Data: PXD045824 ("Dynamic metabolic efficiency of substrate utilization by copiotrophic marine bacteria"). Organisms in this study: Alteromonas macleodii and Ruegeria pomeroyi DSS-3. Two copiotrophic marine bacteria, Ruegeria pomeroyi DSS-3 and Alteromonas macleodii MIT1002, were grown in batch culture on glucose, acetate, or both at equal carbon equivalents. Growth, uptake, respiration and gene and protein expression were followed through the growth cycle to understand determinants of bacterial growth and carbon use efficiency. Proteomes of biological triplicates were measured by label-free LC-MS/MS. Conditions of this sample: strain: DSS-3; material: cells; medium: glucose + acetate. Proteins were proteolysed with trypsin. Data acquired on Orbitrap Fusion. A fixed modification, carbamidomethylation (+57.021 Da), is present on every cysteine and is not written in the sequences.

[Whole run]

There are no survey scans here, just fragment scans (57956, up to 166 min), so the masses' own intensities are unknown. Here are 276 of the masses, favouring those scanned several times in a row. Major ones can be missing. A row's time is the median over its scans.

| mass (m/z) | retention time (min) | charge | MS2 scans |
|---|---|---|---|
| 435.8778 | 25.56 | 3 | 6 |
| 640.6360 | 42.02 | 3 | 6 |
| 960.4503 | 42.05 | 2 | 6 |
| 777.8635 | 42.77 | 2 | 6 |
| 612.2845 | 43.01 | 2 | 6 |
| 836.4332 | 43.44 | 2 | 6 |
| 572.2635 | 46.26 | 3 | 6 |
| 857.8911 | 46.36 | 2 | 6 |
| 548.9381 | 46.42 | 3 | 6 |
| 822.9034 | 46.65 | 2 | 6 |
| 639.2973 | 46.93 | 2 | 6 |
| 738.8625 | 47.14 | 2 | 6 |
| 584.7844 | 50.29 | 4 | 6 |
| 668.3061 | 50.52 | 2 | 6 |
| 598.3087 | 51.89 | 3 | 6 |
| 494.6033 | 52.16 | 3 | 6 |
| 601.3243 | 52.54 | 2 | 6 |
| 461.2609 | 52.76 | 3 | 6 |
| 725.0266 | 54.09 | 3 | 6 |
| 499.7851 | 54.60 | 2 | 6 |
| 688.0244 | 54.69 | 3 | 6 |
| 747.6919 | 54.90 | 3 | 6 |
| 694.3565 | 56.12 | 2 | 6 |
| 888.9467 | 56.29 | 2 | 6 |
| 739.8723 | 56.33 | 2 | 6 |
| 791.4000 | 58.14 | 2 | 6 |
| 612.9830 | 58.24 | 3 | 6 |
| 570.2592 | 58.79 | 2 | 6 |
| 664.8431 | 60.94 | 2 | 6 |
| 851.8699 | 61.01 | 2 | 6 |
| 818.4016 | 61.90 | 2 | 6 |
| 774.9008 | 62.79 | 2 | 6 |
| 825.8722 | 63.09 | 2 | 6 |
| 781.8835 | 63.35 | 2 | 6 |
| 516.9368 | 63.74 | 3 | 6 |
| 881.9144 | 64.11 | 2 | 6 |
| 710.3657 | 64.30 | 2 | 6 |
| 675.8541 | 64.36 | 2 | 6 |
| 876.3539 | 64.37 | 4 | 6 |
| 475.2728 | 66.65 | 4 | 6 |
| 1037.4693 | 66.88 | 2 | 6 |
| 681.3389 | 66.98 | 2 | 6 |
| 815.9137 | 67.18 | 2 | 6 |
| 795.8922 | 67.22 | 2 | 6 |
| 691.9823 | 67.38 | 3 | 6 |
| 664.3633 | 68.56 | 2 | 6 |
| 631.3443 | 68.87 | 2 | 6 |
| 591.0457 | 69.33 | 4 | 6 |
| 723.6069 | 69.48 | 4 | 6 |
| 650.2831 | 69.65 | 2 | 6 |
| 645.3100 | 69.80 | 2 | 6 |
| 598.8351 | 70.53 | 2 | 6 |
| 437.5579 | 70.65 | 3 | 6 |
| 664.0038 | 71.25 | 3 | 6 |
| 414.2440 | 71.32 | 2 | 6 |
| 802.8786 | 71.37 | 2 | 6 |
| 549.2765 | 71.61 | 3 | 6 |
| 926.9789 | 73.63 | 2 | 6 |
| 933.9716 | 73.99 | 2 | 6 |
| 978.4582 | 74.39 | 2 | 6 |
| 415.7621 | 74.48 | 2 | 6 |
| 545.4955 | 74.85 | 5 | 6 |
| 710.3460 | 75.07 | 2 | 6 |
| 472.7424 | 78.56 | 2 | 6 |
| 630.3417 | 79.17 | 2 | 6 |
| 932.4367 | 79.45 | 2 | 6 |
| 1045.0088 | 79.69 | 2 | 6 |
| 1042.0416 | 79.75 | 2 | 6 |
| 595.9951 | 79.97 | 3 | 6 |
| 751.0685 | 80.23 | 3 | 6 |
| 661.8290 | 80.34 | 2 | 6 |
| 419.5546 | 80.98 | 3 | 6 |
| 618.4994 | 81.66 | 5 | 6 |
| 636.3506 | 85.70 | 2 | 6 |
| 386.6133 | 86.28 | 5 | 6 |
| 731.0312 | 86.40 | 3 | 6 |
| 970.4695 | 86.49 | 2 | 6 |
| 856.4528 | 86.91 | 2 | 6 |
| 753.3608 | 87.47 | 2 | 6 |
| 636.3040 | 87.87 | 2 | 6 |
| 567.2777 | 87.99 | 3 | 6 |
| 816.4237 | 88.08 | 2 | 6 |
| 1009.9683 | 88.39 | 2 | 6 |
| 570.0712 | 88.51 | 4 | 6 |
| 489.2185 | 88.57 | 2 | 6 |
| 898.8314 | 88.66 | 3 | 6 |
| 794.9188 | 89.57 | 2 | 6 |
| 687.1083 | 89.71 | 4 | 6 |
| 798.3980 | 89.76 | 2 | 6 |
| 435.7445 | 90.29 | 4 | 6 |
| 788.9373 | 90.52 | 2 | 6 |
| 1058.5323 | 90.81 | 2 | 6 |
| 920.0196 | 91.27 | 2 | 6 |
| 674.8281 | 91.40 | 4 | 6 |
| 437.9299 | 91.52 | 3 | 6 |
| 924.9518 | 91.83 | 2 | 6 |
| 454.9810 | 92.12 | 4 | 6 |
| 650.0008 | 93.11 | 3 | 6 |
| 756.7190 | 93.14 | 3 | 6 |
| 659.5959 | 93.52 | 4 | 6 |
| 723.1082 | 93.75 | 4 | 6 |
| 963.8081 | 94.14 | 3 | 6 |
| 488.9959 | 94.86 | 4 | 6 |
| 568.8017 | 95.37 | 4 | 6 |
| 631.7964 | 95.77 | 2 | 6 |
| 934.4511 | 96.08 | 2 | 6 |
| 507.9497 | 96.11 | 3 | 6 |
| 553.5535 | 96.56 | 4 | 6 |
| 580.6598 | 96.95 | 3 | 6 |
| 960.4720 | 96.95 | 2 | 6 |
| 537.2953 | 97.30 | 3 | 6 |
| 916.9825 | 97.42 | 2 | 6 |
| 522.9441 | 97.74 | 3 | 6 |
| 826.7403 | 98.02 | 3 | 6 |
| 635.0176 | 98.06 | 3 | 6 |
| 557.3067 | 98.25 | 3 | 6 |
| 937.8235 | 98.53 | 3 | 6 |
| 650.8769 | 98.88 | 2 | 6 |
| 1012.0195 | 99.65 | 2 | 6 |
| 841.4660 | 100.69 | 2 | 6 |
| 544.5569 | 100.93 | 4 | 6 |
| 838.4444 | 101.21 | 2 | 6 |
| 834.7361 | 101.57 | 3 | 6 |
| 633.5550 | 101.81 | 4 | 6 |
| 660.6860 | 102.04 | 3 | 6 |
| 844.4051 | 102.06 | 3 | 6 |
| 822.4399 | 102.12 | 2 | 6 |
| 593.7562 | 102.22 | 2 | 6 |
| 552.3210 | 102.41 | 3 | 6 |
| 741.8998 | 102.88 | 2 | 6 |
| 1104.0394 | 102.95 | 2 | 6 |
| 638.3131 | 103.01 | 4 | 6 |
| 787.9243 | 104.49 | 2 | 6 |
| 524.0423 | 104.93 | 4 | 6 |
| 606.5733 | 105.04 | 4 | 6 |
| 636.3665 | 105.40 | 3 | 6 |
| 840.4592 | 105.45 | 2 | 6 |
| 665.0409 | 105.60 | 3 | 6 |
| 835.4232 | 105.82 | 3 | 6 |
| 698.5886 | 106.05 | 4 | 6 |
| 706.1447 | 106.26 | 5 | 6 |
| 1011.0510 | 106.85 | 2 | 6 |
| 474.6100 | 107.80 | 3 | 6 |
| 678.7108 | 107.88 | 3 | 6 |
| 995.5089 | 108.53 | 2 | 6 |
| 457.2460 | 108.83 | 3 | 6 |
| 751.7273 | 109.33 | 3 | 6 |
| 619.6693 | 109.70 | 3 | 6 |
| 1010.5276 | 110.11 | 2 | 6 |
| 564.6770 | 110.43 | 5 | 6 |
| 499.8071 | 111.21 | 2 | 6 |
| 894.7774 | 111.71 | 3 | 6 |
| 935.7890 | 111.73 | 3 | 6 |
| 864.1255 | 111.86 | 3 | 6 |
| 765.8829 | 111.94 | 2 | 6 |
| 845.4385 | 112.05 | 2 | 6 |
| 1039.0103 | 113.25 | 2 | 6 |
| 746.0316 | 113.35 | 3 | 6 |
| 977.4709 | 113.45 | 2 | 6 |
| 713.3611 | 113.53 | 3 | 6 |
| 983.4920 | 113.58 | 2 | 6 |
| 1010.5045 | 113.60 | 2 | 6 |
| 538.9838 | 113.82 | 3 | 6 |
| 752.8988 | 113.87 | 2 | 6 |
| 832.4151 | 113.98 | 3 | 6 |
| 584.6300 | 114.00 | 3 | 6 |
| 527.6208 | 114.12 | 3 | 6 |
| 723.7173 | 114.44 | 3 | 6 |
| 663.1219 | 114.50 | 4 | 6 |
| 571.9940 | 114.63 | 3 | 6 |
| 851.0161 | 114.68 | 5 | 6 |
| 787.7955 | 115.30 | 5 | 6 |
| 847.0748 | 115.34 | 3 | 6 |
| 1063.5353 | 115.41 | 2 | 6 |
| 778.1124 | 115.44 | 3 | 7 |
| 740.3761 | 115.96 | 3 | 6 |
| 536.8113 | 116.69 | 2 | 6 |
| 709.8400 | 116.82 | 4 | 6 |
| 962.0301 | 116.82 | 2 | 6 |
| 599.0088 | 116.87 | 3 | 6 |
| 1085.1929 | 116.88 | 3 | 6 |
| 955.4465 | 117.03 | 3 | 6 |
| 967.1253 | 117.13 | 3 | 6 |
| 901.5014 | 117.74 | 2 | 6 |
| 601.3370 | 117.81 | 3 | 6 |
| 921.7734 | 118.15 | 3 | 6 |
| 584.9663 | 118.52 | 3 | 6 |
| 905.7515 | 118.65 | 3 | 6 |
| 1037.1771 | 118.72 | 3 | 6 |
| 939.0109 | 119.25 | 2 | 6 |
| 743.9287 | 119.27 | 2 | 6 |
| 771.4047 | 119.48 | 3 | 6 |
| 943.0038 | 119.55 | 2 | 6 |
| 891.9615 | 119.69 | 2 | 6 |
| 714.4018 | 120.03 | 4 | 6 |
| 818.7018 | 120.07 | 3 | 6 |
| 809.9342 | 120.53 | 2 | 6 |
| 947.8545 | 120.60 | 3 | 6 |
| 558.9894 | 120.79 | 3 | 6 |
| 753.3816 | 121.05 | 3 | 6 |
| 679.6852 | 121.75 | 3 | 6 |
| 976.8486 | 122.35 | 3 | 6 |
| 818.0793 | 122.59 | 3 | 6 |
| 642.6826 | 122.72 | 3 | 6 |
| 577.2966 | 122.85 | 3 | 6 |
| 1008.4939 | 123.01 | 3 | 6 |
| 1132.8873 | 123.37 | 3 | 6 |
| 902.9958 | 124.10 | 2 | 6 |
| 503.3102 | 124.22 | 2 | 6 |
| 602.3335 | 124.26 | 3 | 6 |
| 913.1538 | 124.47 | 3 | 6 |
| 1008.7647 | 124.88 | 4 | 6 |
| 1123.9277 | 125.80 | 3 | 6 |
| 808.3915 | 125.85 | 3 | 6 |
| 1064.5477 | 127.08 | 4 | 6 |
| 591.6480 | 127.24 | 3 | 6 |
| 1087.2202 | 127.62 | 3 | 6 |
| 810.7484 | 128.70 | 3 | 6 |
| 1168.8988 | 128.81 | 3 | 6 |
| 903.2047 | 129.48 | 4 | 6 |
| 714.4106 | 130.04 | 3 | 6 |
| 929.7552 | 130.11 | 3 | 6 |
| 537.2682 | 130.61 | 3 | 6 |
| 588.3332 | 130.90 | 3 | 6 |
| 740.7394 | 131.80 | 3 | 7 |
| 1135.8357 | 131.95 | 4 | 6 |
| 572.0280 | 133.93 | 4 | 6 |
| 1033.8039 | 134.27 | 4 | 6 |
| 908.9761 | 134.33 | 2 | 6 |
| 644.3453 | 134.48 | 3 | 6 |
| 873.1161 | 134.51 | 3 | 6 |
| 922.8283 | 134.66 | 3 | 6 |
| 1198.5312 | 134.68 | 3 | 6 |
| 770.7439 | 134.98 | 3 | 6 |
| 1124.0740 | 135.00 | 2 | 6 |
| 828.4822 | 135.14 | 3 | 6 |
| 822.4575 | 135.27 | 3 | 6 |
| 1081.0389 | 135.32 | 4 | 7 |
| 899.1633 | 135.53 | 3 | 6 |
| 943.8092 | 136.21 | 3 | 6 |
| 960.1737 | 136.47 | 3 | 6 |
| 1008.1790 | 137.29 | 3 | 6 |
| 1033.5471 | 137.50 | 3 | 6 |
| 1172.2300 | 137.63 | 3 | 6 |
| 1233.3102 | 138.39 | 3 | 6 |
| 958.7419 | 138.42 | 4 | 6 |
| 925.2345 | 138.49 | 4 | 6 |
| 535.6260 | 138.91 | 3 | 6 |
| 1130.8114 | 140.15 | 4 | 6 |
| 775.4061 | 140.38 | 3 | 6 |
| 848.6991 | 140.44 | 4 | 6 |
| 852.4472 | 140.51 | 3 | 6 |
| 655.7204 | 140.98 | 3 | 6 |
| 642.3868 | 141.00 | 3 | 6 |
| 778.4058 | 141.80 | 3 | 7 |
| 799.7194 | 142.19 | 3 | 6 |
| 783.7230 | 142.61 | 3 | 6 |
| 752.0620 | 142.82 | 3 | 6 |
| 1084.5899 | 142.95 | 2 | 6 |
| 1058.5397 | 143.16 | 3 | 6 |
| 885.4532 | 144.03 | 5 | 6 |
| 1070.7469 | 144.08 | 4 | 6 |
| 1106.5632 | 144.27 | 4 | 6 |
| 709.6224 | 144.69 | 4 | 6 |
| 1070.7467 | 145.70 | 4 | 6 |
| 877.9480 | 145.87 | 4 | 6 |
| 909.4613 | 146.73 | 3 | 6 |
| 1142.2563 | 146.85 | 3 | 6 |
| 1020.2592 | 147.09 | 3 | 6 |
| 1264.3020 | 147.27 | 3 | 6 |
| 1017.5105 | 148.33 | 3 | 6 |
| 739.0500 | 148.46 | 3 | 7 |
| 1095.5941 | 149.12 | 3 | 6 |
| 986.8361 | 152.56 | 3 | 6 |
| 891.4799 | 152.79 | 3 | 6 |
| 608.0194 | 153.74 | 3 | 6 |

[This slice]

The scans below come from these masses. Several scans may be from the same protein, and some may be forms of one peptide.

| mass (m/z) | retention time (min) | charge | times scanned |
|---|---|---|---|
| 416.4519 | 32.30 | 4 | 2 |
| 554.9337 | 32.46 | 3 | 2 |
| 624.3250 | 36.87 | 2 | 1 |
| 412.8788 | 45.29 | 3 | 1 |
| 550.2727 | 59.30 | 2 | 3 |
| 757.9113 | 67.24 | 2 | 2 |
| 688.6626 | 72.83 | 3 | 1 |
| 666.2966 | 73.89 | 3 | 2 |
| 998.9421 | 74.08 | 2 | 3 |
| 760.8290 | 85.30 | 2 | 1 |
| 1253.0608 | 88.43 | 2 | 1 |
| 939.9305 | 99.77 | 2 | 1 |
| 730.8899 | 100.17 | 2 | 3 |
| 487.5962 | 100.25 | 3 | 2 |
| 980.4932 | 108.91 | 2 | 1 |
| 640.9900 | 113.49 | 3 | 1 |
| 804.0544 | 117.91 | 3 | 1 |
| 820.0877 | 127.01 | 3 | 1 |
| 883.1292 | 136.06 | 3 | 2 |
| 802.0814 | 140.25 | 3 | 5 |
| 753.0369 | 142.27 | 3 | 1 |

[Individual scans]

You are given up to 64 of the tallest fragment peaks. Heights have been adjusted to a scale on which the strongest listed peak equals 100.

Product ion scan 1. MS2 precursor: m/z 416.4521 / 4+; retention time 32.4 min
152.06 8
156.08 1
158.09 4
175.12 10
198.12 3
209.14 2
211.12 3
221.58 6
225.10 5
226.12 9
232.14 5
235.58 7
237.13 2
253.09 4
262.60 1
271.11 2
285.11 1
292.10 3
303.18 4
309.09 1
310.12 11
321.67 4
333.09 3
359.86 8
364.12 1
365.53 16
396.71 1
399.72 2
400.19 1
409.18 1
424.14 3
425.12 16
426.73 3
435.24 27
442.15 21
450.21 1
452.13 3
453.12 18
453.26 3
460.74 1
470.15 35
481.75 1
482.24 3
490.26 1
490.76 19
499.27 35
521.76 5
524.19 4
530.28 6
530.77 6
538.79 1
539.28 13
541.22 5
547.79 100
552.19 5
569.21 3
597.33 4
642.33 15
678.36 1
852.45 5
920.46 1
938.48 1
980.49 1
Ranked matches:
#1 CGDHVPQARPQNAGR (0.99)
What each peak is: {"y1-NH3+": 158.09, "y1+": 175.12, "internal-PQ-CO": 198.12, "internal-HV-CO": 209.14, "internal-DH-CO": 225.10, "internal-PQ": 226.12, "y2+": 232.14, "b4++": 235.58, "internal-HV": 237.13, "internal-DH": 253.09, "b5++": 285.11, "y3+": 303.18, "internal-GDH": 310.12, "y6++": 321.67, "b3+": 333.09, "y10+++": 365.53, "y7++": 399.72, "y4-NH3+": 400.19, "internal-GDHV": 409.18, "y8-NH3++": 426.73, "y8++": 435.24, "a4+": 442.15, "b4-H2O+": 452.13, "internal-PQAR": 453.26, "b4+": 470.15, "y9-NH3++": 490.76, "y9++": 499.27, "y10-NH3++": 539.28, "a5+": 541.22, "y10++": 547.79, "b5+": 569.21, "y11++": 597.33, "y6+": 642.33, "y8-NH3+": 852.45}

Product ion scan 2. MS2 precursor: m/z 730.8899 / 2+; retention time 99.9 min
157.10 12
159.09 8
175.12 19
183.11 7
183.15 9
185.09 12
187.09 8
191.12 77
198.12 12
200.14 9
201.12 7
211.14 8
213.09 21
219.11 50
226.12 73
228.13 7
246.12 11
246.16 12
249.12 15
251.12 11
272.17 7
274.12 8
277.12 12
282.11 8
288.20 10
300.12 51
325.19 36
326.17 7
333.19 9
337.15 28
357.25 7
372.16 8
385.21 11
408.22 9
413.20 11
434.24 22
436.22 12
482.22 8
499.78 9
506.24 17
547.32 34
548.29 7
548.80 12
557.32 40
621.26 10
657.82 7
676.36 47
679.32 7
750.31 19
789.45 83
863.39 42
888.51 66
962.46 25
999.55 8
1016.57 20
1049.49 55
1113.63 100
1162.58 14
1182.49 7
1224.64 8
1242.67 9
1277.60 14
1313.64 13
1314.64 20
Ranked matches:
#1 AFEPQVLELTTGR (0.99)
What each peak is: {"y1+": 175.12, "a2+": 191.12, "internal-PQ-CO": 198.12, "internal-QV-CO": 200.14, "b2+": 219.11, "internal-PQ": 226.12, "internal-QV": 228.13, "internal-FE-CO": 249.12, "internal-FE": 277.12, "internal-PQV": 325.19, "y3+": 333.19, "y4+": 434.24, "y9-H2O++": 499.78, "y5+": 547.32, "y10-NH3++": 548.80, "y10++": 557.32, "y6+": 676.36, "y7+": 789.45, "y8+": 888.51, "y9-NH3+": 999.55, "y9+": 1016.57, "y10+": 1113.63, "y11+": 1242.67}
Likely co-fragmented peptide: SPDLSVIEDMEAR, charge 2, m/z 731.35; its peaks: b2+ 185.09, y2+ 246.16, b3+ 300.12, b4+ 413.20, y4+ 506.24, y5+ 621.26, y6+ 750.31, y7+ 863.39, y8+ 962.46, y9+ 1049.49, y10+ 1162.58, y11+ 1277.60

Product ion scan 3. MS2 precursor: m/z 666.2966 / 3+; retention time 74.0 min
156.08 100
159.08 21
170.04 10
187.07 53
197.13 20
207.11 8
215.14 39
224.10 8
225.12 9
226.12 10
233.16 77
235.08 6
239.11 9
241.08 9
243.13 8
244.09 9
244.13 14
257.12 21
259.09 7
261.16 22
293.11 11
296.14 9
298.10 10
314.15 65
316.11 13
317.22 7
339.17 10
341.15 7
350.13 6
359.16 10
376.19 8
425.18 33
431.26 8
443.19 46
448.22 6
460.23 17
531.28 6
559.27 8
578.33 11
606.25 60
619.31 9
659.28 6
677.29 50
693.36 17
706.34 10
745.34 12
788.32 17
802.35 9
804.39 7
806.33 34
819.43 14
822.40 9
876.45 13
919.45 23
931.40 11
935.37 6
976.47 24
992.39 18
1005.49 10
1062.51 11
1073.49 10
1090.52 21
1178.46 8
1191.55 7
Ranked matches:
#1 FLDKDSLGEGEEAYEGTH (0.99)
What each peak is: {"y1+": 156.08, "internal-GT": 159.08, "internal-GE": 187.07, "a2+": 233.16, "y2-H2O+": 239.11, "internal-EE-H2O": 241.08, "internal-GEG": 244.09, "b4-NH3++": 244.13, "y2+": 257.12, "internal-EE": 259.09, "b2+": 261.16, "internal-YE": 293.11, "y3-H2O+": 296.14, "internal-EGE-H2O": 298.10, "y3+": 314.15, "internal-EGE": 316.11, "internal-YEG": 350.13, "internal-DKD": 359.16, "b3+": 376.19, "y4-H2O+": 425.18, "y4+": 443.19, "y5+": 606.25, "b5+": 619.31, "y6-H2O+": 659.28, "y6+": 677.29, "b6+": 706.34, "y7-H2O+": 788.32, "y15-H2O++": 802.35, "y7+": 806.33, "b7+": 819.43, "b8+": 876.45, "y8+": 935.37, "y9+": 992.39, "b9+": 1005.49, "b10+": 1062.51, "y11+": 1178.46, "b11+": 1191.55}
Likely co-fragmented peptide: EINGPEDFNGLK, charge 2, m/z 666.82; its peaks: b2+ 243.13, y3+ 317.22, y4+ 431.26, y5+ 578.33, y6+ 693.36, y7+ 822.40, y8+ 919.45, y9+ 976.47, y10+ 1090.52

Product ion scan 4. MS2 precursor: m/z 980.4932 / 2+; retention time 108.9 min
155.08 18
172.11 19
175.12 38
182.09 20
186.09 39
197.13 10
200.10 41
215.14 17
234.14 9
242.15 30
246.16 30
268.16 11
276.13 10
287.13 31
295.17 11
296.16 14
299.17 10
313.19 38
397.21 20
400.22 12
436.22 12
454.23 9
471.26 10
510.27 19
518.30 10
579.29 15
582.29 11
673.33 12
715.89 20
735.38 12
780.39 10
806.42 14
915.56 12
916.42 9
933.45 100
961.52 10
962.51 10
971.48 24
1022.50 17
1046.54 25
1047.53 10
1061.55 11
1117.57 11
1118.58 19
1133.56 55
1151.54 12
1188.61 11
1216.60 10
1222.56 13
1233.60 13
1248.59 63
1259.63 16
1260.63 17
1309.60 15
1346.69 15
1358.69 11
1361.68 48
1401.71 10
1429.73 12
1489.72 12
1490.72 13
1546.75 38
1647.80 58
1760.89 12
Ranked matches:
#1 QAITGQLDSLPYYSTFR (0.99)
What each peak is: {"a2+": 172.11, "y1+": 175.12, "b2-H2O+": 182.09, "internal-IT-H2O": 197.13, "b2+": 200.10, "internal-IT": 215.14, "internal-QL": 242.15, "internal-TGQ": 287.13, "b3-H2O+": 295.17, "b3-NH3+": 296.16, "b3+": 313.19, "b4-NH3+": 397.21, "b5-NH3+": 454.23, "y4+": 510.27, "b6-NH3+": 582.29, "y5+": 673.33, "y7-NH3+": 916.42, "y7+": 933.45, "precursor-H2O++": 971.48, "y8+": 1046.54, "y9+": 1133.56, "y10+": 1248.59, "y11+": 1361.68, "y12+": 1489.72, "y12+ M+1": 1490.72, "y13+": 1546.75, "y14+": 1647.80, "y15+": 1760.89}
Likely co-fragmented peptide: GQITGGVLDGPLAFDNAVSK, charge 2, m/z 980.01; its peaks: b2+ 186.09, y2+ 234.14, b3+ 299.17, b4+ 400.22, y5+ 518.30, y10+ 1061.55, y11+ 1118.58, y13+ 1346.69

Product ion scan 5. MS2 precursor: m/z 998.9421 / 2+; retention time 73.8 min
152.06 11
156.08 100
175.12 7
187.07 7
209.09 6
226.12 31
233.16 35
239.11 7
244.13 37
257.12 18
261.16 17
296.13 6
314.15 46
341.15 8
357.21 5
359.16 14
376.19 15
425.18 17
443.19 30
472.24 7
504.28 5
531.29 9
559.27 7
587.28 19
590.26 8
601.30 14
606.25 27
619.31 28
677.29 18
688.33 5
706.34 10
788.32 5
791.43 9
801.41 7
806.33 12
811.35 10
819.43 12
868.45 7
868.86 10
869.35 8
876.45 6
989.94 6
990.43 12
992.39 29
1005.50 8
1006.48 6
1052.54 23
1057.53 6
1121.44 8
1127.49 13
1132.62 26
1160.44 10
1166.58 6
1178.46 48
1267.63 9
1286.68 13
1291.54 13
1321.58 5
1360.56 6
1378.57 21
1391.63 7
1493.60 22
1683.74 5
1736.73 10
Same neutral mass as scan 3, at another charge and at about the same time. Shared peaks include scan 3's y2+, y3+, y4+, y5+, y6+, y7+, y9+ and y11+.
Ranked matches:
#1 FLDKDSLGEGEEAYEGTH (0.99)
What each peak is: {"y1+": 156.08, "internal-GE": 187.07, "a2+": 233.16, "y2-H2O+": 239.11, "internal-DK": 244.13, "y2+": 257.12, "b2+": 261.16, "y3-H2O+": 296.13, "y3+": 314.15, "internal-LDK": 357.21, "internal-DKD": 359.16, "b3+": 376.19, "y4-H2O+": 425.18, "y4+": 443.19, "internal-LDKD": 472.24, "b4+": 504.28, "b11-H2O++": 587.28, "b5-H2O+": 601.30, "y5+": 606.25, "b5+": 619.31, "y6+": 677.29, "b6-H2O+": 688.33, "b6+": 706.34, "y7-H2O+": 788.32, "a7+": 791.43, "b7-H2O+": 801.41, "y7+": 806.33, "y15++": 811.35, "b7+": 819.43, "y16++": 868.86, "b8+": 876.45, "precursor-H2O++": 989.94, "precursor-NH3++": 990.43, "y9+": 992.39, "y10+": 1121.44, "y11-H2O+": 1160.44, "y11+": 1178.46, "y12+": 1291.54, "y13-H2O+": 1360.56, "y13+": 1378.57, "b13+": 1391.63, "y14+": 1493.60, "b15+": 1683.74, "y16+": 1736.73}

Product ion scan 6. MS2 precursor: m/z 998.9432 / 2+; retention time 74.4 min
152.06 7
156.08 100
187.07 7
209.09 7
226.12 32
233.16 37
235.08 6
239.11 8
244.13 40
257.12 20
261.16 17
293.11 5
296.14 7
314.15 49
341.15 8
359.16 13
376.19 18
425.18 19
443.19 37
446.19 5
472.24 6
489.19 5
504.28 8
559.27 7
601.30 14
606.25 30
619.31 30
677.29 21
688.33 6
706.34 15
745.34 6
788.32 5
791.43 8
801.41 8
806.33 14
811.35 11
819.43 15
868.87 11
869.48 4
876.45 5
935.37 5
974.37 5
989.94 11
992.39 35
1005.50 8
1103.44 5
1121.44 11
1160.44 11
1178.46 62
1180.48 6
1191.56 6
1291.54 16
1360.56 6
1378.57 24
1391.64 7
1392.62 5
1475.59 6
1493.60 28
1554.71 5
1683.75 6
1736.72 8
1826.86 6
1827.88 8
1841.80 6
Same precursor as scan 5. Shared peaks include scan 5's y10+, y11+, y12+, y13+, y14+, y15++, y16+ and y16++.
Ranked matches:
#1 FLDKDSLGEGEEAYEGTH (0.99)
What each peak is: {"y1+": 156.08, "internal-GE": 187.07, "a2+": 233.16, "y2-H2O+": 239.11, "internal-DK": 244.13, "y2+": 257.12, "b2+": 261.16, "internal-YE": 293.11, "y3-H2O+": 296.14, "y3+": 314.15, "internal-DKD": 359.16, "b3+": 376.19, "y4-H2O+": 425.18, "y4+": 443.19, "internal-DKDS": 446.19, "internal-LDKD": 472.24, "b4+": 504.28, "b5-H2O+": 601.30, "y5+": 606.25, "b5+": 619.31, "y6+": 677.29, "b6-H2O+": 688.33, "b6+": 706.34, "y7-H2O+": 788.32, "a7+": 791.43, "b7-H2O+": 801.41, "y7+": 806.33, "y15++": 811.35, "b7+": 819.43, "y16++": 868.87, "b8+": 876.45, "y8+": 935.37, "y9-H2O+": 974.37, "precursor-H2O++": 989.94, "y9+": 992.39, "y10-H2O+": 1103.44, "y10+": 1121.44, "y11-H2O+": 1160.44, "y11+": 1178.46, "b11+": 1191.56, "y12+": 1291.54, "y13-H2O+": 1360.56, "y13+": 1378.57, "b13+": 1391.64, "y14-H2O+": 1475.59, "y14+": 1493.60, "b14+": 1554.71, "b15+": 1683.75, "y16+": 1736.72, "b17+": 1841.80}

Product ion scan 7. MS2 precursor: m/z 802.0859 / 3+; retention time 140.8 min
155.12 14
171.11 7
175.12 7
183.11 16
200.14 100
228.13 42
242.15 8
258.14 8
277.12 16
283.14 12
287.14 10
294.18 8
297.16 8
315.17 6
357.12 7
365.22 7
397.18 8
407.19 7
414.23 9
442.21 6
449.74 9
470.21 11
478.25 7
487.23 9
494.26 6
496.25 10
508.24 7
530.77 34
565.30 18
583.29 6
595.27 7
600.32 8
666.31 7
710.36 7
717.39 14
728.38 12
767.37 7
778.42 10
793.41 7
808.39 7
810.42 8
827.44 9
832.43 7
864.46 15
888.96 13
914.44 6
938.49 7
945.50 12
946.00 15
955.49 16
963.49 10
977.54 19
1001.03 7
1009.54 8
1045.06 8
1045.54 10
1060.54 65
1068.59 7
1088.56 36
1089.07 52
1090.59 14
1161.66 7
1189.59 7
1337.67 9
Ranked matches:
#1 QMNILQVAGLFEPGQNVAEAFK (0.99)
What each peak is: {"y3++": 183.11, "internal-AGL": 242.15, "internal-PGQ": 283.14, "y2+": 294.18, "b3-NH3+": 357.12, "y3+": 365.22, "b4-NH3+": 470.21, "b4+": 487.23, "y4+": 494.26, "internal-PGQNV": 496.25, "y10++": 530.77, "y5+": 565.30, "b5-NH3+": 583.29, "b5+": 600.32, "b6-H2O+": 710.36, "b6+": 728.38, "y7+": 778.42, "b7-NH3+": 810.42, "b7+": 827.44, "b9+": 955.49, "y9+": 963.49, "y10+": 1060.54, "b10+": 1068.59, "y11+": 1189.59}
Likely co-fragmented peptide: NISAQLIDDVRGVTLAAASTMEK, charge 3, m/z 801.75; its peaks: b2+ 228.13, b3+ 315.17, y3+ 407.19, y5+ 595.27, y6+ 666.31, y8+ 808.39

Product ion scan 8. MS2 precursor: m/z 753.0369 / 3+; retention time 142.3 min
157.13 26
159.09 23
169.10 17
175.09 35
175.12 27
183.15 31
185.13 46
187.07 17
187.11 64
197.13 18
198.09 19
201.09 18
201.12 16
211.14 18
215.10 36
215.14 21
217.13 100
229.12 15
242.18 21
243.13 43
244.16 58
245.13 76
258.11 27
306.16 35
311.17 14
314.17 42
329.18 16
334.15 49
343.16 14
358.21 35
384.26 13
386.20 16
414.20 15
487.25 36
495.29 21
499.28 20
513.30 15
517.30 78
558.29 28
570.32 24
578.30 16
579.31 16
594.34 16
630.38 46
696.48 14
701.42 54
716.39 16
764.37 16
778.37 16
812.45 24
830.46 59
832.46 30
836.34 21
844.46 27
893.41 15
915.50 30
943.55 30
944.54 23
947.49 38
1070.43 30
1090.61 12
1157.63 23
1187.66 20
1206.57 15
Ranked matches:
#1 FWMGEQGYAPFLEALKAGEI (0.90)
What each peak is: {"imm. W": 159.09, "y2-H2O+": 243.13, "internal-AGE": 258.11, "a2+": 306.16, "internal-LEA": 314.17, "b2+": 334.15, "internal-PFL": 358.21, "internal-ALKA": 384.26, "internal-KAGE": 386.20, "internal-PFLE": 487.25, "y5-H2O+": 499.28, "y5+": 517.30, "internal-PFLEA": 558.29, "y11++": 594.34, "y6+": 630.38, "y7+": 701.42, "y8-H2O+": 812.45, "y8+": 830.46, "b7+": 836.34, "y9+": 943.55, "b9+": 1070.43, "y10+": 1090.61, "y11+": 1187.66}

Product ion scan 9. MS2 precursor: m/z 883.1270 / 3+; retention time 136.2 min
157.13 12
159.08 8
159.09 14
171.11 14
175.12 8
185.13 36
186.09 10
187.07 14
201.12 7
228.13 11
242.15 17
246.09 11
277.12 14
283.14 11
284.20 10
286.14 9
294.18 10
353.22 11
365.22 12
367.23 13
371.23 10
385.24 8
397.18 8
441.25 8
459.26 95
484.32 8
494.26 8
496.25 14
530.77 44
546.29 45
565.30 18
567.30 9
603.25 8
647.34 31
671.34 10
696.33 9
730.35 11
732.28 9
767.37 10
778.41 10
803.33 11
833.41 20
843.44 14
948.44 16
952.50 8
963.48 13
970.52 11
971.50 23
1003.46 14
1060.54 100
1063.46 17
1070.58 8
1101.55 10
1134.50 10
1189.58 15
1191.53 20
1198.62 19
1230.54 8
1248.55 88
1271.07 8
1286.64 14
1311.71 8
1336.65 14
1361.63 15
Against scan 7, this peptide measures about 243.12 Da heavier. Shared peaks include that scan's y3+, y4+, y5+, y7+, y9+, y10+, y10++ and y11+. Shifted by that mass: that scan's b4+ to 730.35 (b6+ here), b5+ to 843.44 (b7+ here), b6+ to 971.50 (b8+ here), b7+ to 1070.58 (b9+ here), b9+ to 1198.62 (b11+ here).
Ranked matches:
#1 DKQMNILQVAGLFEPGQNVAEAFK (0.99)
What each peak is: {"internal-VAG": 228.13, "internal-AGL": 242.15, "internal-PGQ": 283.14, "y2+": 294.18, "y3+": 365.22, "internal-PGQN": 397.18, "y4+": 494.26, "internal-PGQNV": 496.25, "y10++": 530.77, "y5+": 565.30, "y6-NH3+": 647.34, "b6+": 730.35, "y7+": 778.41, "b7+": 843.44, "y9+": 963.48, "b8+": 971.50, "y10+": 1060.54, "b9+": 1070.58, "y11+": 1189.58, "b11+": 1198.62, "b12+": 1311.71, "y12+": 1336.65}
Likely co-fragmented peptide: IAVSLAEGTQMNAIGGADDWTSPGGTK, charge 3, m/z 883.09; its peaks: b2+ 185.13, b3+ 284.20, b4+ 371.23, y5+ 459.26, y6+ 546.29, y8+ 833.41, y9+ 948.44, b10+ 970.52, y13+ 1248.55, b13+ 1286.64, y14+ 1361.63

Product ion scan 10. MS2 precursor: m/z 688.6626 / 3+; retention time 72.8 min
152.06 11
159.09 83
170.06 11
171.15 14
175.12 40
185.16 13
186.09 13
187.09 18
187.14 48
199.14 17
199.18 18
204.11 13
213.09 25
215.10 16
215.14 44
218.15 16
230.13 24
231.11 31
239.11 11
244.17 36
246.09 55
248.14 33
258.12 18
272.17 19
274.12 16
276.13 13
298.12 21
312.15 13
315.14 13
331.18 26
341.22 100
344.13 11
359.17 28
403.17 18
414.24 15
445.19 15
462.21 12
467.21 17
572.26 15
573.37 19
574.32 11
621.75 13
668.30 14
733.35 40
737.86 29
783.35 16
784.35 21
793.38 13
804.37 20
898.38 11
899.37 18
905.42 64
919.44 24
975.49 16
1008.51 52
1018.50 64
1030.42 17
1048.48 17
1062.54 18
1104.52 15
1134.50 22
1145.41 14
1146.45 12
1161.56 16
Ranked matches:
#1 QFWQPMTHPADAQANPPK (0.90)
What each peak is: {"imm. W": 159.09, "y2+": 244.17, "a2+": 248.14, "b2-H2O+": 258.12, "b2+": 276.13, "y3+": 341.22, "b3-NH3+": 445.19, "b3+": 462.21, "internal-PMTH": 467.21, "b4-H2O+": 572.26, "y14++": 737.86, "y10+": 1008.51}
Likely co-fragmented peptide: GGMILTNDEDIAK, charge 2, m/z 688.84; its peaks: y2+ 218.15, b3+ 246.09, b4+ 359.17, y8+ 905.42, y9+ 1018.50

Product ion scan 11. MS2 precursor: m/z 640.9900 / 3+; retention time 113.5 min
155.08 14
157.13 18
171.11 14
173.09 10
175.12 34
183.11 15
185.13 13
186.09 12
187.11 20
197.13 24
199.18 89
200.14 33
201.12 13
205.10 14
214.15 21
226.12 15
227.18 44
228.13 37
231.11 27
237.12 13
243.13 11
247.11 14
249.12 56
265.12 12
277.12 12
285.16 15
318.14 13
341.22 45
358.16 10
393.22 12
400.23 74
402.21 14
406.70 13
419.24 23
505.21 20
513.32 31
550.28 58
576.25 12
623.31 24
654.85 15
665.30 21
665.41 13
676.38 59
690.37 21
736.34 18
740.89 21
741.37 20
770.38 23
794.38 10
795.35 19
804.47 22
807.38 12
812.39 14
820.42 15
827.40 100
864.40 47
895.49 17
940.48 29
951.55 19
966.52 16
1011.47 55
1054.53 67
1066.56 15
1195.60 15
Ranked matches: unknown
A peptide near this m/z would explain some peaks: QVQDGVNAVFGAADMPFR, charge 3, m/z 641.31; its peaks: y1+ 175.12, b2+ 228.13, y3+ 419.24, y4+ 550.28, y6+ 736.34, y7+ 807.38, b8+ 812.39, y8+ 864.40, y9+ 1011.47

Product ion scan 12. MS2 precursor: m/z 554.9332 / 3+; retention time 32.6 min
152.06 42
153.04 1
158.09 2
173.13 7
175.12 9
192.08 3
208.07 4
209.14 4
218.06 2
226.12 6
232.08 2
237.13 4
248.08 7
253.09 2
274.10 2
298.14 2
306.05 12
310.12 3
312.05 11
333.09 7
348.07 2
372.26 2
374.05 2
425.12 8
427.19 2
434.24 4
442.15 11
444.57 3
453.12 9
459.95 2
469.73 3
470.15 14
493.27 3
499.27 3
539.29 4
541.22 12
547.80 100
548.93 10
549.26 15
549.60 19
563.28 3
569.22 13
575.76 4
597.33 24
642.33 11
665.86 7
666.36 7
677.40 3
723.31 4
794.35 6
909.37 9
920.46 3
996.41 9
Same neutral mass as scan 1, in a different charge state and at about the same time. Recurring here: scan 1's b3+, b4+, b5+, y1+, y6+, y9++, y10++ and y11++.
Ranked matches:
#1 CGDHVPQARPQNAGR (0.99)
What each peak is: {"y1-NH3+": 158.09, "y1+": 175.12, "internal-HV-CO": 209.14, "b2+": 218.06, "internal-PQ": 226.12, "internal-HV": 237.13, "internal-DH": 253.09, "internal-GDH": 310.12, "b3+": 333.09, "a4+": 442.15, "b4+": 470.15, "y9++": 499.27, "y10-NH3++": 539.29, "a5+": 541.22, "y10++": 547.80, "precursor-H2O+++": 548.93, "precursor-NH3+++": 549.26, "b5+": 569.22, "y11++": 597.33, "y6+": 642.33, "y12++": 665.86, "y12++ M+1": 666.36}

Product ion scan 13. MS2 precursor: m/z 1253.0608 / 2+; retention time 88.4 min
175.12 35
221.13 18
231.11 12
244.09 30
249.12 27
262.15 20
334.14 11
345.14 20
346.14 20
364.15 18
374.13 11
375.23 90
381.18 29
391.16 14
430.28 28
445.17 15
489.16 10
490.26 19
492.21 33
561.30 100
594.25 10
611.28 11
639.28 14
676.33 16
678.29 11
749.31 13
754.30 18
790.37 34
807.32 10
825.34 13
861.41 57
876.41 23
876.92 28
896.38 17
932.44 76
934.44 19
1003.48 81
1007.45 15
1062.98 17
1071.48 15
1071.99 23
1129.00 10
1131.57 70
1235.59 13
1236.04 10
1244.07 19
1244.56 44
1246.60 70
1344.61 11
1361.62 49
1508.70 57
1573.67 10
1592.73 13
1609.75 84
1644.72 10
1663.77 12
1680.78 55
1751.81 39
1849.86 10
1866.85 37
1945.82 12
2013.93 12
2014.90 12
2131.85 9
Ranked matches:
#1 FTDQFDAATFDDKAAANDADLSR (0.99)
What each peak is: {"y1+": 175.12, "a2+": 221.13, "b2-H2O+": 231.11, "internal-DQ": 244.09, "b2+": 249.12, "y2+": 262.15, "internal-FDA": 334.14, "internal-TDQ": 345.14, "b3-H2O+": 346.14, "b3+": 364.15, "y3+": 375.23, "internal-DQF": 391.16, "y4+": 490.26, "b4+": 492.21, "y5+": 561.30, "a5+": 611.28, "b5+": 639.28, "y6+": 676.33, "b6+": 754.30, "y7+": 790.37, "b7-H2O+": 807.32, "b7+": 825.34, "y8+": 861.41, "y17++": 876.41, "y17++ M+1": 876.92, "b8+": 896.38, "y9+": 932.44, "y10+": 1003.48, "y19++": 1007.45, "y20-NH3++": 1062.98, "y20++": 1071.48, "y20++ M+1": 1071.99, "y21++": 1129.00, "y11+": 1131.57, "precursor-NH3++": 1244.56, "y12+": 1246.60, "y13-NH3+": 1344.61, "y13+": 1361.62, "y14+": 1508.70, "b14+": 1573.67, "y15-NH3+": 1592.73, "y15+": 1609.75, "b15+": 1644.72, "y16-NH3+": 1663.77, "y16+": 1680.78, "y17+": 1751.81, "y18+": 1866.85, "y19+": 2013.93}

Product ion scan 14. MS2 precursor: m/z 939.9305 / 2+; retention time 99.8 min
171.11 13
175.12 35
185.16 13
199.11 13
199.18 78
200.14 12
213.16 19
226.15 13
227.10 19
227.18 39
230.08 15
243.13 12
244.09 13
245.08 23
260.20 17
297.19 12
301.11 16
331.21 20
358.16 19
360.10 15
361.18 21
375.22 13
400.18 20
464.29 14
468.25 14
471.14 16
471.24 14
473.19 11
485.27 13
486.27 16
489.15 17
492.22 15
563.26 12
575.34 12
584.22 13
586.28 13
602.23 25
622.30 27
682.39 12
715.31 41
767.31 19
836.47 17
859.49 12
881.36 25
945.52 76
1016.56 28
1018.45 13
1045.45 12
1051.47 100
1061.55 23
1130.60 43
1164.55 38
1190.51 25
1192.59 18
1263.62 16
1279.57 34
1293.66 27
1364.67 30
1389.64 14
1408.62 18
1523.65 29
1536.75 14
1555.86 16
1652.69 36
Ranked matches: not identified
A peptide near this m/z would explain some peaks: VLMDQYNAPLISTGMAR, charge 2, m/z 940.47; its peaks: y1+ 175.12, b2+ 213.16, y6+ 622.30, y9+ 945.52, y10+ 1016.56, y11+ 1130.60, y12+ 1293.66, y14+ 1536.75

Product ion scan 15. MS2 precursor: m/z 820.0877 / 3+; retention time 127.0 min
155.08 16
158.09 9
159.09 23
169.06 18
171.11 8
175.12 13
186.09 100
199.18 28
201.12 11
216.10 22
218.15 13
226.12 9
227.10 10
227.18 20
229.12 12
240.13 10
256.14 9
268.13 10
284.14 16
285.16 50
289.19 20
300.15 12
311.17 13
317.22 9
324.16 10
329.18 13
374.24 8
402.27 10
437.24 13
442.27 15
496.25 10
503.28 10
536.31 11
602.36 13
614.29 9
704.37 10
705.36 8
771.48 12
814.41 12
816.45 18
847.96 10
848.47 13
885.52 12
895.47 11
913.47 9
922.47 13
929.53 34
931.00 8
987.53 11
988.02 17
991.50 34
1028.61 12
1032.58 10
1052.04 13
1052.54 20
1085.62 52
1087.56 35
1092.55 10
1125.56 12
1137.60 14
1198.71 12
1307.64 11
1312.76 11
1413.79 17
Ranked matches:
#1 ANVAENAATRGEELFNGLQALAAK (0.90)
What each peak is: {"a2+": 158.09, "b2-NH3+": 169.06, "b2+": 186.09, "y2-NH3+": 201.12, "y2+": 218.15, "b3-NH3+": 268.13, "b3+": 285.16, "y3+": 289.19, "y4+": 402.27, "y8+": 771.48, "precursor-NH3+++": 814.41, "y9+": 885.52, "y19++": 987.53, "y10+": 1032.58, "y20++": 1052.04, "y20++ M+1": 1052.54, "y21++": 1087.56}
Likely co-fragmented peptide: IDAWQPPEIVSQTPWQEIYR, charge 3, m/z 819.41; its peaks: y1+ 175.12, b2+ 229.12, b3+ 300.15, b5+ 614.29, y7+ 991.50, y8+ 1092.55, y10+ 1307.64

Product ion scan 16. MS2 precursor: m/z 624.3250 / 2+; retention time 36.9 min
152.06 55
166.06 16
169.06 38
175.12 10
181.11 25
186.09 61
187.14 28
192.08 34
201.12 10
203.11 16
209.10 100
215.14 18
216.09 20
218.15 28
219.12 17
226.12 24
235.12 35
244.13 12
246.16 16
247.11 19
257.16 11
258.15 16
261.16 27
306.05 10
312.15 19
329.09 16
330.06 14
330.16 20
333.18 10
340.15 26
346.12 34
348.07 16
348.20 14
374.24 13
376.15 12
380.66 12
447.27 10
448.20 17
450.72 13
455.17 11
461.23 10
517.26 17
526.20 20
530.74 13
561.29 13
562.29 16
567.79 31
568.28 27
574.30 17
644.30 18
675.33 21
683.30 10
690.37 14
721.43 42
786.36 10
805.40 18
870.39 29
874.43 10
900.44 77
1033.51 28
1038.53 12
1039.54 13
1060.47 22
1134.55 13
Ranked matches:
#1 ITDLDKTAENK (0.99)
What each peak is: {"a2+": 187.14, "b2+": 215.14, "y2-NH3+": 244.13, "y2+": 261.16, "b3-H2O+": 312.15, "b3+": 330.16, "y4+": 461.23, "y9++": 517.26, "y5+": 562.29, "y10++": 567.79, "y6+": 690.37, "y7+": 805.40, "y9+": 1033.51, "y10+": 1134.55}
Likely co-fragmented peptide: GQCPQNLDDAK, charge 2, m/z 623.28; its peaks: b2+ 186.09, y2+ 218.15, y3+ 333.18, b3+ 346.12, y4+ 448.20, y5+ 561.29, y6+ 675.33, y8+ 900.44, y9+ 1060.47

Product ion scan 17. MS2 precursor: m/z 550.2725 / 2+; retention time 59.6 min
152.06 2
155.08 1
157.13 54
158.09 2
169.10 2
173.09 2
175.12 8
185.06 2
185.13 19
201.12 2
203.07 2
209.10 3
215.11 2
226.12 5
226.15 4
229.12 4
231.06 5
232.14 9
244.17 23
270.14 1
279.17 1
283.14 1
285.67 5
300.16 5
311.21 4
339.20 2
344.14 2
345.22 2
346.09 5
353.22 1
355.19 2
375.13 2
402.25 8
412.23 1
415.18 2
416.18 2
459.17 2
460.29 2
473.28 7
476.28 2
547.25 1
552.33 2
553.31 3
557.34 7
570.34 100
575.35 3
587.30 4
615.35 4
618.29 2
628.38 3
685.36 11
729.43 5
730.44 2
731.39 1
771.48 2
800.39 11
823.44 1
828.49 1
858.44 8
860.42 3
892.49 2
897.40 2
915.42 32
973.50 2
Ranked matches:
#1 ALDDDPAGIGR (0.99)
What each peak is: {"a2+": 157.13, "y1-NH3+": 158.09, "internal-PA": 169.10, "y1+": 175.12, "b2+": 185.13, "internal-LD-CO": 201.12, "internal-DD-CO": 203.07, "y2-NH3+": 215.11, "internal-PAG": 226.12, "internal-LD": 229.12, "internal-DD": 231.06, "y2+": 232.14, "y6++": 285.67, "b3+": 300.16, "internal-PAGI": 339.20, "internal-LDD": 344.14, "y3+": 345.22, "internal-DDD": 346.09, "y4+": 402.25, "b4+": 415.18, "internal-LDDD": 459.17, "y5+": 473.28, "y6-NH3+": 553.31, "y6+": 570.34, "y7+": 685.36, "y8+": 800.39, "y9-H2O+": 897.40, "y9+": 915.42}
Likely co-fragmented peptide: HKVNQFYTAPTAIR, charge 3, m/z 549.30; its peaks: y4+ 460.29, y5+ 557.34, y6+ 628.38, y7+ 729.43, y8+ 892.49

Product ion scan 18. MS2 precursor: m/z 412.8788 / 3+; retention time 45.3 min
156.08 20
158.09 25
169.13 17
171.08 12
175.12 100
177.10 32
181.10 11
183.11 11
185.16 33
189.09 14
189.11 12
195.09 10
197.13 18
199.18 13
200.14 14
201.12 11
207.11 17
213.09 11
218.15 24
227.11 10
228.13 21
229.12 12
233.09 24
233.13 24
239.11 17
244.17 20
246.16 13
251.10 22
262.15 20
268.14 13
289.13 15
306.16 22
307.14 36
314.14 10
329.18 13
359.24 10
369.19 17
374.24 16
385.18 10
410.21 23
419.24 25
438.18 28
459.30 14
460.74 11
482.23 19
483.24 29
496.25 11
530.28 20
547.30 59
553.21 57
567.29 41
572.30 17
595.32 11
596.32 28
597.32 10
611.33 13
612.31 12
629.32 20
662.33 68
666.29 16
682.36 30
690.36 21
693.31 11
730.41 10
Ranked matches:
#1 RRFFDNEPR (0.50)
What each peak is: {"y1-NH3+": 158.09, "y1+": 175.12, "b7++": 483.24}

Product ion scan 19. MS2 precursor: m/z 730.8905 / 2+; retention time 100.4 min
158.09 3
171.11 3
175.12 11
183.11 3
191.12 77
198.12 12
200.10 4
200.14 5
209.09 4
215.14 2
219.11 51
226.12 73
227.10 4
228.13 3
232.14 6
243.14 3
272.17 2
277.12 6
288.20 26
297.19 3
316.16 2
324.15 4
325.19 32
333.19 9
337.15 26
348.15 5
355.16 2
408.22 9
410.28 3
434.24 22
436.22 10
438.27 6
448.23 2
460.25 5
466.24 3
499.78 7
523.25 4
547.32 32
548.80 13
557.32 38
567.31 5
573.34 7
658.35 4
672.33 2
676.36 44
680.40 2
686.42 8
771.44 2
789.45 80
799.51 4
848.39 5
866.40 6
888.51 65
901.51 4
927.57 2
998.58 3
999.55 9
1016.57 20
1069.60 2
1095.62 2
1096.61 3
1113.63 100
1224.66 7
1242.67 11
Same precursor as scan 2. The peaks in common include scan 2's y5+, y6+, y7+, y8+, y9+, y10+, y10++ and y11+.
Ranked matches:
#1 AFEPQVLELTTGR (0.99)
What each peak is: {"y1-NH3+": 158.09, "y1+": 175.12, "a2+": 191.12, "internal-PQ-CO": 198.12, "internal-QV-CO": 200.14, "internal-EP-H2O": 209.09, "internal-LT": 215.14, "b2+": 219.11, "internal-PQ": 226.12, "internal-EP": 227.10, "internal-QV": 228.13, "y2+": 232.14, "internal-LE": 243.14, "internal-FE": 277.12, "y3-NH3+": 316.16, "internal-PQV": 325.19, "y3+": 333.19, "internal-EPQ-H2O": 337.15, "b3+": 348.15, "internal-EPQ": 355.16, "y4+": 434.24, "internal-PQVL": 438.27, "y9-H2O++": 499.78, "y5+": 547.32, "y10-NH3++": 548.80, "y10++": 557.32, "internal-PQVLE": 567.31, "y6-H2O+": 658.35, "b6+": 672.33, "y6+": 676.36, "internal-PQVLEL": 680.40, "y7-H2O+": 771.44, "y7+": 789.45, "y8+": 888.51, "y9-NH3+": 999.55, "y9+": 1016.57, "y10-H2O+": 1095.62, "y10-NH3+": 1096.61, "y10+": 1113.63, "y11-H2O+": 1224.66, "y11+": 1242.67}

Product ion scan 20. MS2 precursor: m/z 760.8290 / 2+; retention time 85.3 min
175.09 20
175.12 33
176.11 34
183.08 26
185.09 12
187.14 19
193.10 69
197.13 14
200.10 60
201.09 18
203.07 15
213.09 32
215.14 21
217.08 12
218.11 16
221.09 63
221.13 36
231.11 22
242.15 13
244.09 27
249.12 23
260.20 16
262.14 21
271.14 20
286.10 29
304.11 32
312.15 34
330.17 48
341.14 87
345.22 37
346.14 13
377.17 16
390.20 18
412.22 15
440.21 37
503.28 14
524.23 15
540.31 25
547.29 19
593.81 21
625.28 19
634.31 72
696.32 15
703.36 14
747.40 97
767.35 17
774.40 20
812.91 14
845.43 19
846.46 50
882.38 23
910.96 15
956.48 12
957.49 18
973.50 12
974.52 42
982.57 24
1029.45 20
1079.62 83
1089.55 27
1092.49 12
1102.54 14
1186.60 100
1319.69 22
Against scan 13, the neutral mass is about 984.46 Da lighter. Shared peaks include scan 13's b2+. Moved by the same mass: scan 13's y12+ to 262.14 (y2+ here), y13+ to 377.17 (y3+ here), y14+ to 524.23 (y4+ here), y15+ to 625.28 (y5+ here), y16+ to 696.32 (y6+ here).
Ranked matches:
#1 FTDQFDAATFDDK (0.90)
What each peak is: {"a2+": 221.13, "b2-H2O+": 231.11, "b2+": 249.12, "y2+": 262.14, "b3-H2O+": 346.14, "y3+": 377.17, "y4+": 524.23, "y5+": 625.28, "y6+": 696.32, "y7+": 767.35, "y8+": 882.38, "y9+": 1029.45}

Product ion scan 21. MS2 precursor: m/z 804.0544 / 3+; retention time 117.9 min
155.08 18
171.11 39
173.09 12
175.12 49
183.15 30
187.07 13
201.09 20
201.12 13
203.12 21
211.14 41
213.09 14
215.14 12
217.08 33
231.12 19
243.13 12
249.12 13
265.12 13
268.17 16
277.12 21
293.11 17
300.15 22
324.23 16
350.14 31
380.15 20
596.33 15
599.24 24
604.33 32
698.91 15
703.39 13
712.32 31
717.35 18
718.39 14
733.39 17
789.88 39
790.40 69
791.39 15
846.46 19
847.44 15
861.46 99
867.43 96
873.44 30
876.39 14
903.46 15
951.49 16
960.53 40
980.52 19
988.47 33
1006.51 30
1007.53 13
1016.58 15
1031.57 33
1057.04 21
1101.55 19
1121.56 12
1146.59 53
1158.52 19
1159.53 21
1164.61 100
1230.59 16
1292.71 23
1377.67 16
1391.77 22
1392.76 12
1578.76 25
Ranked matches:
#1 TDYEPLLPGCFHIPAPYTYR (0.90)
What each peak is: {"y1+": 175.12, "b2+": 217.08, "b3+": 380.15, "y13++": 789.88, "y7+": 867.43, "y16++": 951.49, "y8+": 980.52, "y13+": 1578.76}
Likely co-fragmented peptide: GLETGADDYVVKPYSVVELMAR, charge 3, m/z 804.74; its peaks: b2+ 171.11, b3+ 300.15, y6+ 718.39, y10+ 1164.61, y11+ 1292.71, y12+ 1391.77

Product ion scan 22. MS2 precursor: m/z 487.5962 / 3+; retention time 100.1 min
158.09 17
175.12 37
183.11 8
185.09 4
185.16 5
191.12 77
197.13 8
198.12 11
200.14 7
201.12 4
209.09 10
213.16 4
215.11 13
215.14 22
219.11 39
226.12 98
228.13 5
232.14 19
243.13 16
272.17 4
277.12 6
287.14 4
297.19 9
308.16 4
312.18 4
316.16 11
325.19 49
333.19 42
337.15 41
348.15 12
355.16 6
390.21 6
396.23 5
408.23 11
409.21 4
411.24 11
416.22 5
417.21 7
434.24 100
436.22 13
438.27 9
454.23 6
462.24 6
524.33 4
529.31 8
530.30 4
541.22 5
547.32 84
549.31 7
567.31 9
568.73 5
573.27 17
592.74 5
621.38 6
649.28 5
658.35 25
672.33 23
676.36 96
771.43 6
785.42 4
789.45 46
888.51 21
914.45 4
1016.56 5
Same neutral mass as scan 19, in a different charge state and at about the same time. Recurring here: scan 19's y2+, y3+, y4+, y5+, y6+, y7+, y8+ and y9+.
Ranked matches:
#1 AFEPQVLELTTGR (0.99)
What each peak is: {"y1-NH3+": 158.09, "y1+": 175.12, "internal-VL-CO": 185.16, "a2+": 191.12, "internal-LT-H2O": 197.13, "internal-PQ-CO": 198.12, "internal-QV-CO": 200.14, "internal-VL": 213.16, "y2-NH3+": 215.11, "internal-LT": 215.14, "b2+": 219.11, "internal-PQ": 226.12, "internal-QV": 228.13, "y2+": 232.14, "internal-LE": 243.13, "internal-FE": 277.12, "y3-NH3+": 316.16, "internal-PQV": 325.19, "y3+": 333.19, "internal-EPQ-H2O": 337.15, "b3+": 348.15, "internal-EPQ": 355.16, "y4-H2O+": 416.22, "y4-NH3+": 417.21, "y4+": 434.24, "internal-PQVL": 438.27, "internal-EPQV": 454.23, "y5-H2O+": 529.31, "y5+": 547.32, "internal-PQVLE": 567.31, "b5+": 573.27, "y6-H2O+": 658.35, "b6+": 672.33, "y6+": 676.36, "y7-H2O+": 771.43, "b7+": 785.42, "y7+": 789.45, "y8+": 888.51, "b8+": 914.45, "y9+": 1016.56}

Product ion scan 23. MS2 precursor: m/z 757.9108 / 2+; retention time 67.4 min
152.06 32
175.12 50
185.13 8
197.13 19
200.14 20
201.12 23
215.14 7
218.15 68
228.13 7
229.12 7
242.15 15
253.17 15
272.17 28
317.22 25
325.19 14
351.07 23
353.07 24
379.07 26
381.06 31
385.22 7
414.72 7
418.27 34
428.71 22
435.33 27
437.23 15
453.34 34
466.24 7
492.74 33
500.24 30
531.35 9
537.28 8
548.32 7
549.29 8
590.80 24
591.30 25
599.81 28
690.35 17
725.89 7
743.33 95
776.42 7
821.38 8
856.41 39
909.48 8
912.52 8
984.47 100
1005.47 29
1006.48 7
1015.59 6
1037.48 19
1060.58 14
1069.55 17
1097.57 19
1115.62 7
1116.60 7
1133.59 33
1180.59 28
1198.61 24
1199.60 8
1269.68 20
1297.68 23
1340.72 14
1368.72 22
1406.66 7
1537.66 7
Ranked matches:
#1 LRDDAGDLQITVAK (0.99)
What each peak is: {"internal-IT-H2O": 197.13, "y2-H2O+": 200.14, "y2-NH3+": 201.12, "internal-IT": 215.14, "y2+": 218.15, "internal-DL": 229.12, "internal-LQ": 242.15, "b2-NH3+": 253.17, "y3+": 317.22, "b3+": 385.22, "y4+": 418.27, "b8++": 428.71, "b9++": 492.74, "b4+": 500.24, "y5+": 531.35, "b10++": 549.29, "b11-H2O++": 590.80, "b11-NH3++": 591.30, "b11++": 599.81, "b7+": 743.33, "b8+": 856.41, "b9+": 984.47, "y10+": 1015.59, "b10+": 1097.57, "b11-H2O+": 1180.59, "b11+": 1198.61, "a12+": 1269.68, "b12+": 1297.68, "a13+": 1340.72, "b13+": 1368.72}

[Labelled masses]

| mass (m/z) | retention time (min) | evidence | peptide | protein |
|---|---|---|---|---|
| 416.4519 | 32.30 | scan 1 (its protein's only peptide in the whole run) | CGDHVPQARPQNAGR | Amino acid ABC transporter, periplasmic substrate-binding protein, putative (Q5LT98) (rests on one peptide) |
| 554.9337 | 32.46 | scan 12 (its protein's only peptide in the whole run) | CGDHVPQARPQNAGR | Amino acid ABC transporter, periplasmic substrate-binding protein, putative (Q5LT98) (rests on one peptide) |
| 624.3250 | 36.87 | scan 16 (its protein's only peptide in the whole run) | ITDLDKTAENK | SnoaL-like domain-containing protein (Q5LLC2) (rests on one peptide) |
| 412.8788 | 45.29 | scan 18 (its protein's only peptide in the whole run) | RRFFDNEPR (uncertain) | Uncharacterized protein (Q5LU30), if the peptide is right (rests on one peptide) |
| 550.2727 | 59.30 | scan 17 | ALDDDPAGIGR | nqrC |
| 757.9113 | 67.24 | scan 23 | LRDDAGDLQITVAK | nqrC |
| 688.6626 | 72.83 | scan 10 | QFWQPMTHPADAQANPPK | Aminotransferase, class III (Q5LKM9) |
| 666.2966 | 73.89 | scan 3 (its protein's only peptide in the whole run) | FLDKDSLGEGEEAYEGTH | TRAP transporter small permease protein (Q5LQC0) (rests on one peptide) |
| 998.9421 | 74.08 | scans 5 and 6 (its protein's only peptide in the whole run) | FLDKDSLGEGEEAYEGTH | TRAP transporter small permease protein (Q5LQC0) (rests on one peptide) |
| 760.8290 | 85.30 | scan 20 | FTDQFDAATFDDK | nqrC |
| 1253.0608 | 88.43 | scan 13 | FTDQFDAATFDDKAAANDADLSR | nqrC |
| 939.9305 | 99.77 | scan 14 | unknown | - |
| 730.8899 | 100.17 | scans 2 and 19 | AFEPQVLELTTGR | nqrC |
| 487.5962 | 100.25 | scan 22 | AFEPQVLELTTGR | nqrC |
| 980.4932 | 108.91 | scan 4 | QAITGQLDSLPYYSTFR | Aminotransferase, class III (Q5LKM9) |
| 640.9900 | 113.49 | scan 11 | unknown | - |
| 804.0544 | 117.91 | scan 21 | TDYEPLLPGCFHIPAPYTYR | Aminotransferase, class III (Q5LKM9) |
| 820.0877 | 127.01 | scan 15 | ANVAENAATRGEELFNGLQALAAK | Aminotransferase, class III (Q5LKM9) |
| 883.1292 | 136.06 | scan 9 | DKQMNILQVAGLFEPGQNVAEAFK | nqrC |
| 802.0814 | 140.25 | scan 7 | QMNILQVAGLFEPGQNVAEAFK | nqrC |
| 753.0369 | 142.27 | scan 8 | FWMGEQGYAPFLEALKAGEI | nqrC |

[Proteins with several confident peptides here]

- Scans 2, 7, 8, 9, 13, 17, 19, 20, 22 and 23: 8 peptides of Na(+)-translocating NADH-quinone reductase subunit C (nqrC, Q5LLI9). These scans cover residues 57-127, 205-218 and 248-267 of its 267 residues.
- Scans 4, 10, 15 and 21: 4 peptides of Aminotransferase, class III (SPOA0352, Q5LKM9). These scans cover residues 14-31, 70-86, 169-188 and 345-368 of its 451 residues.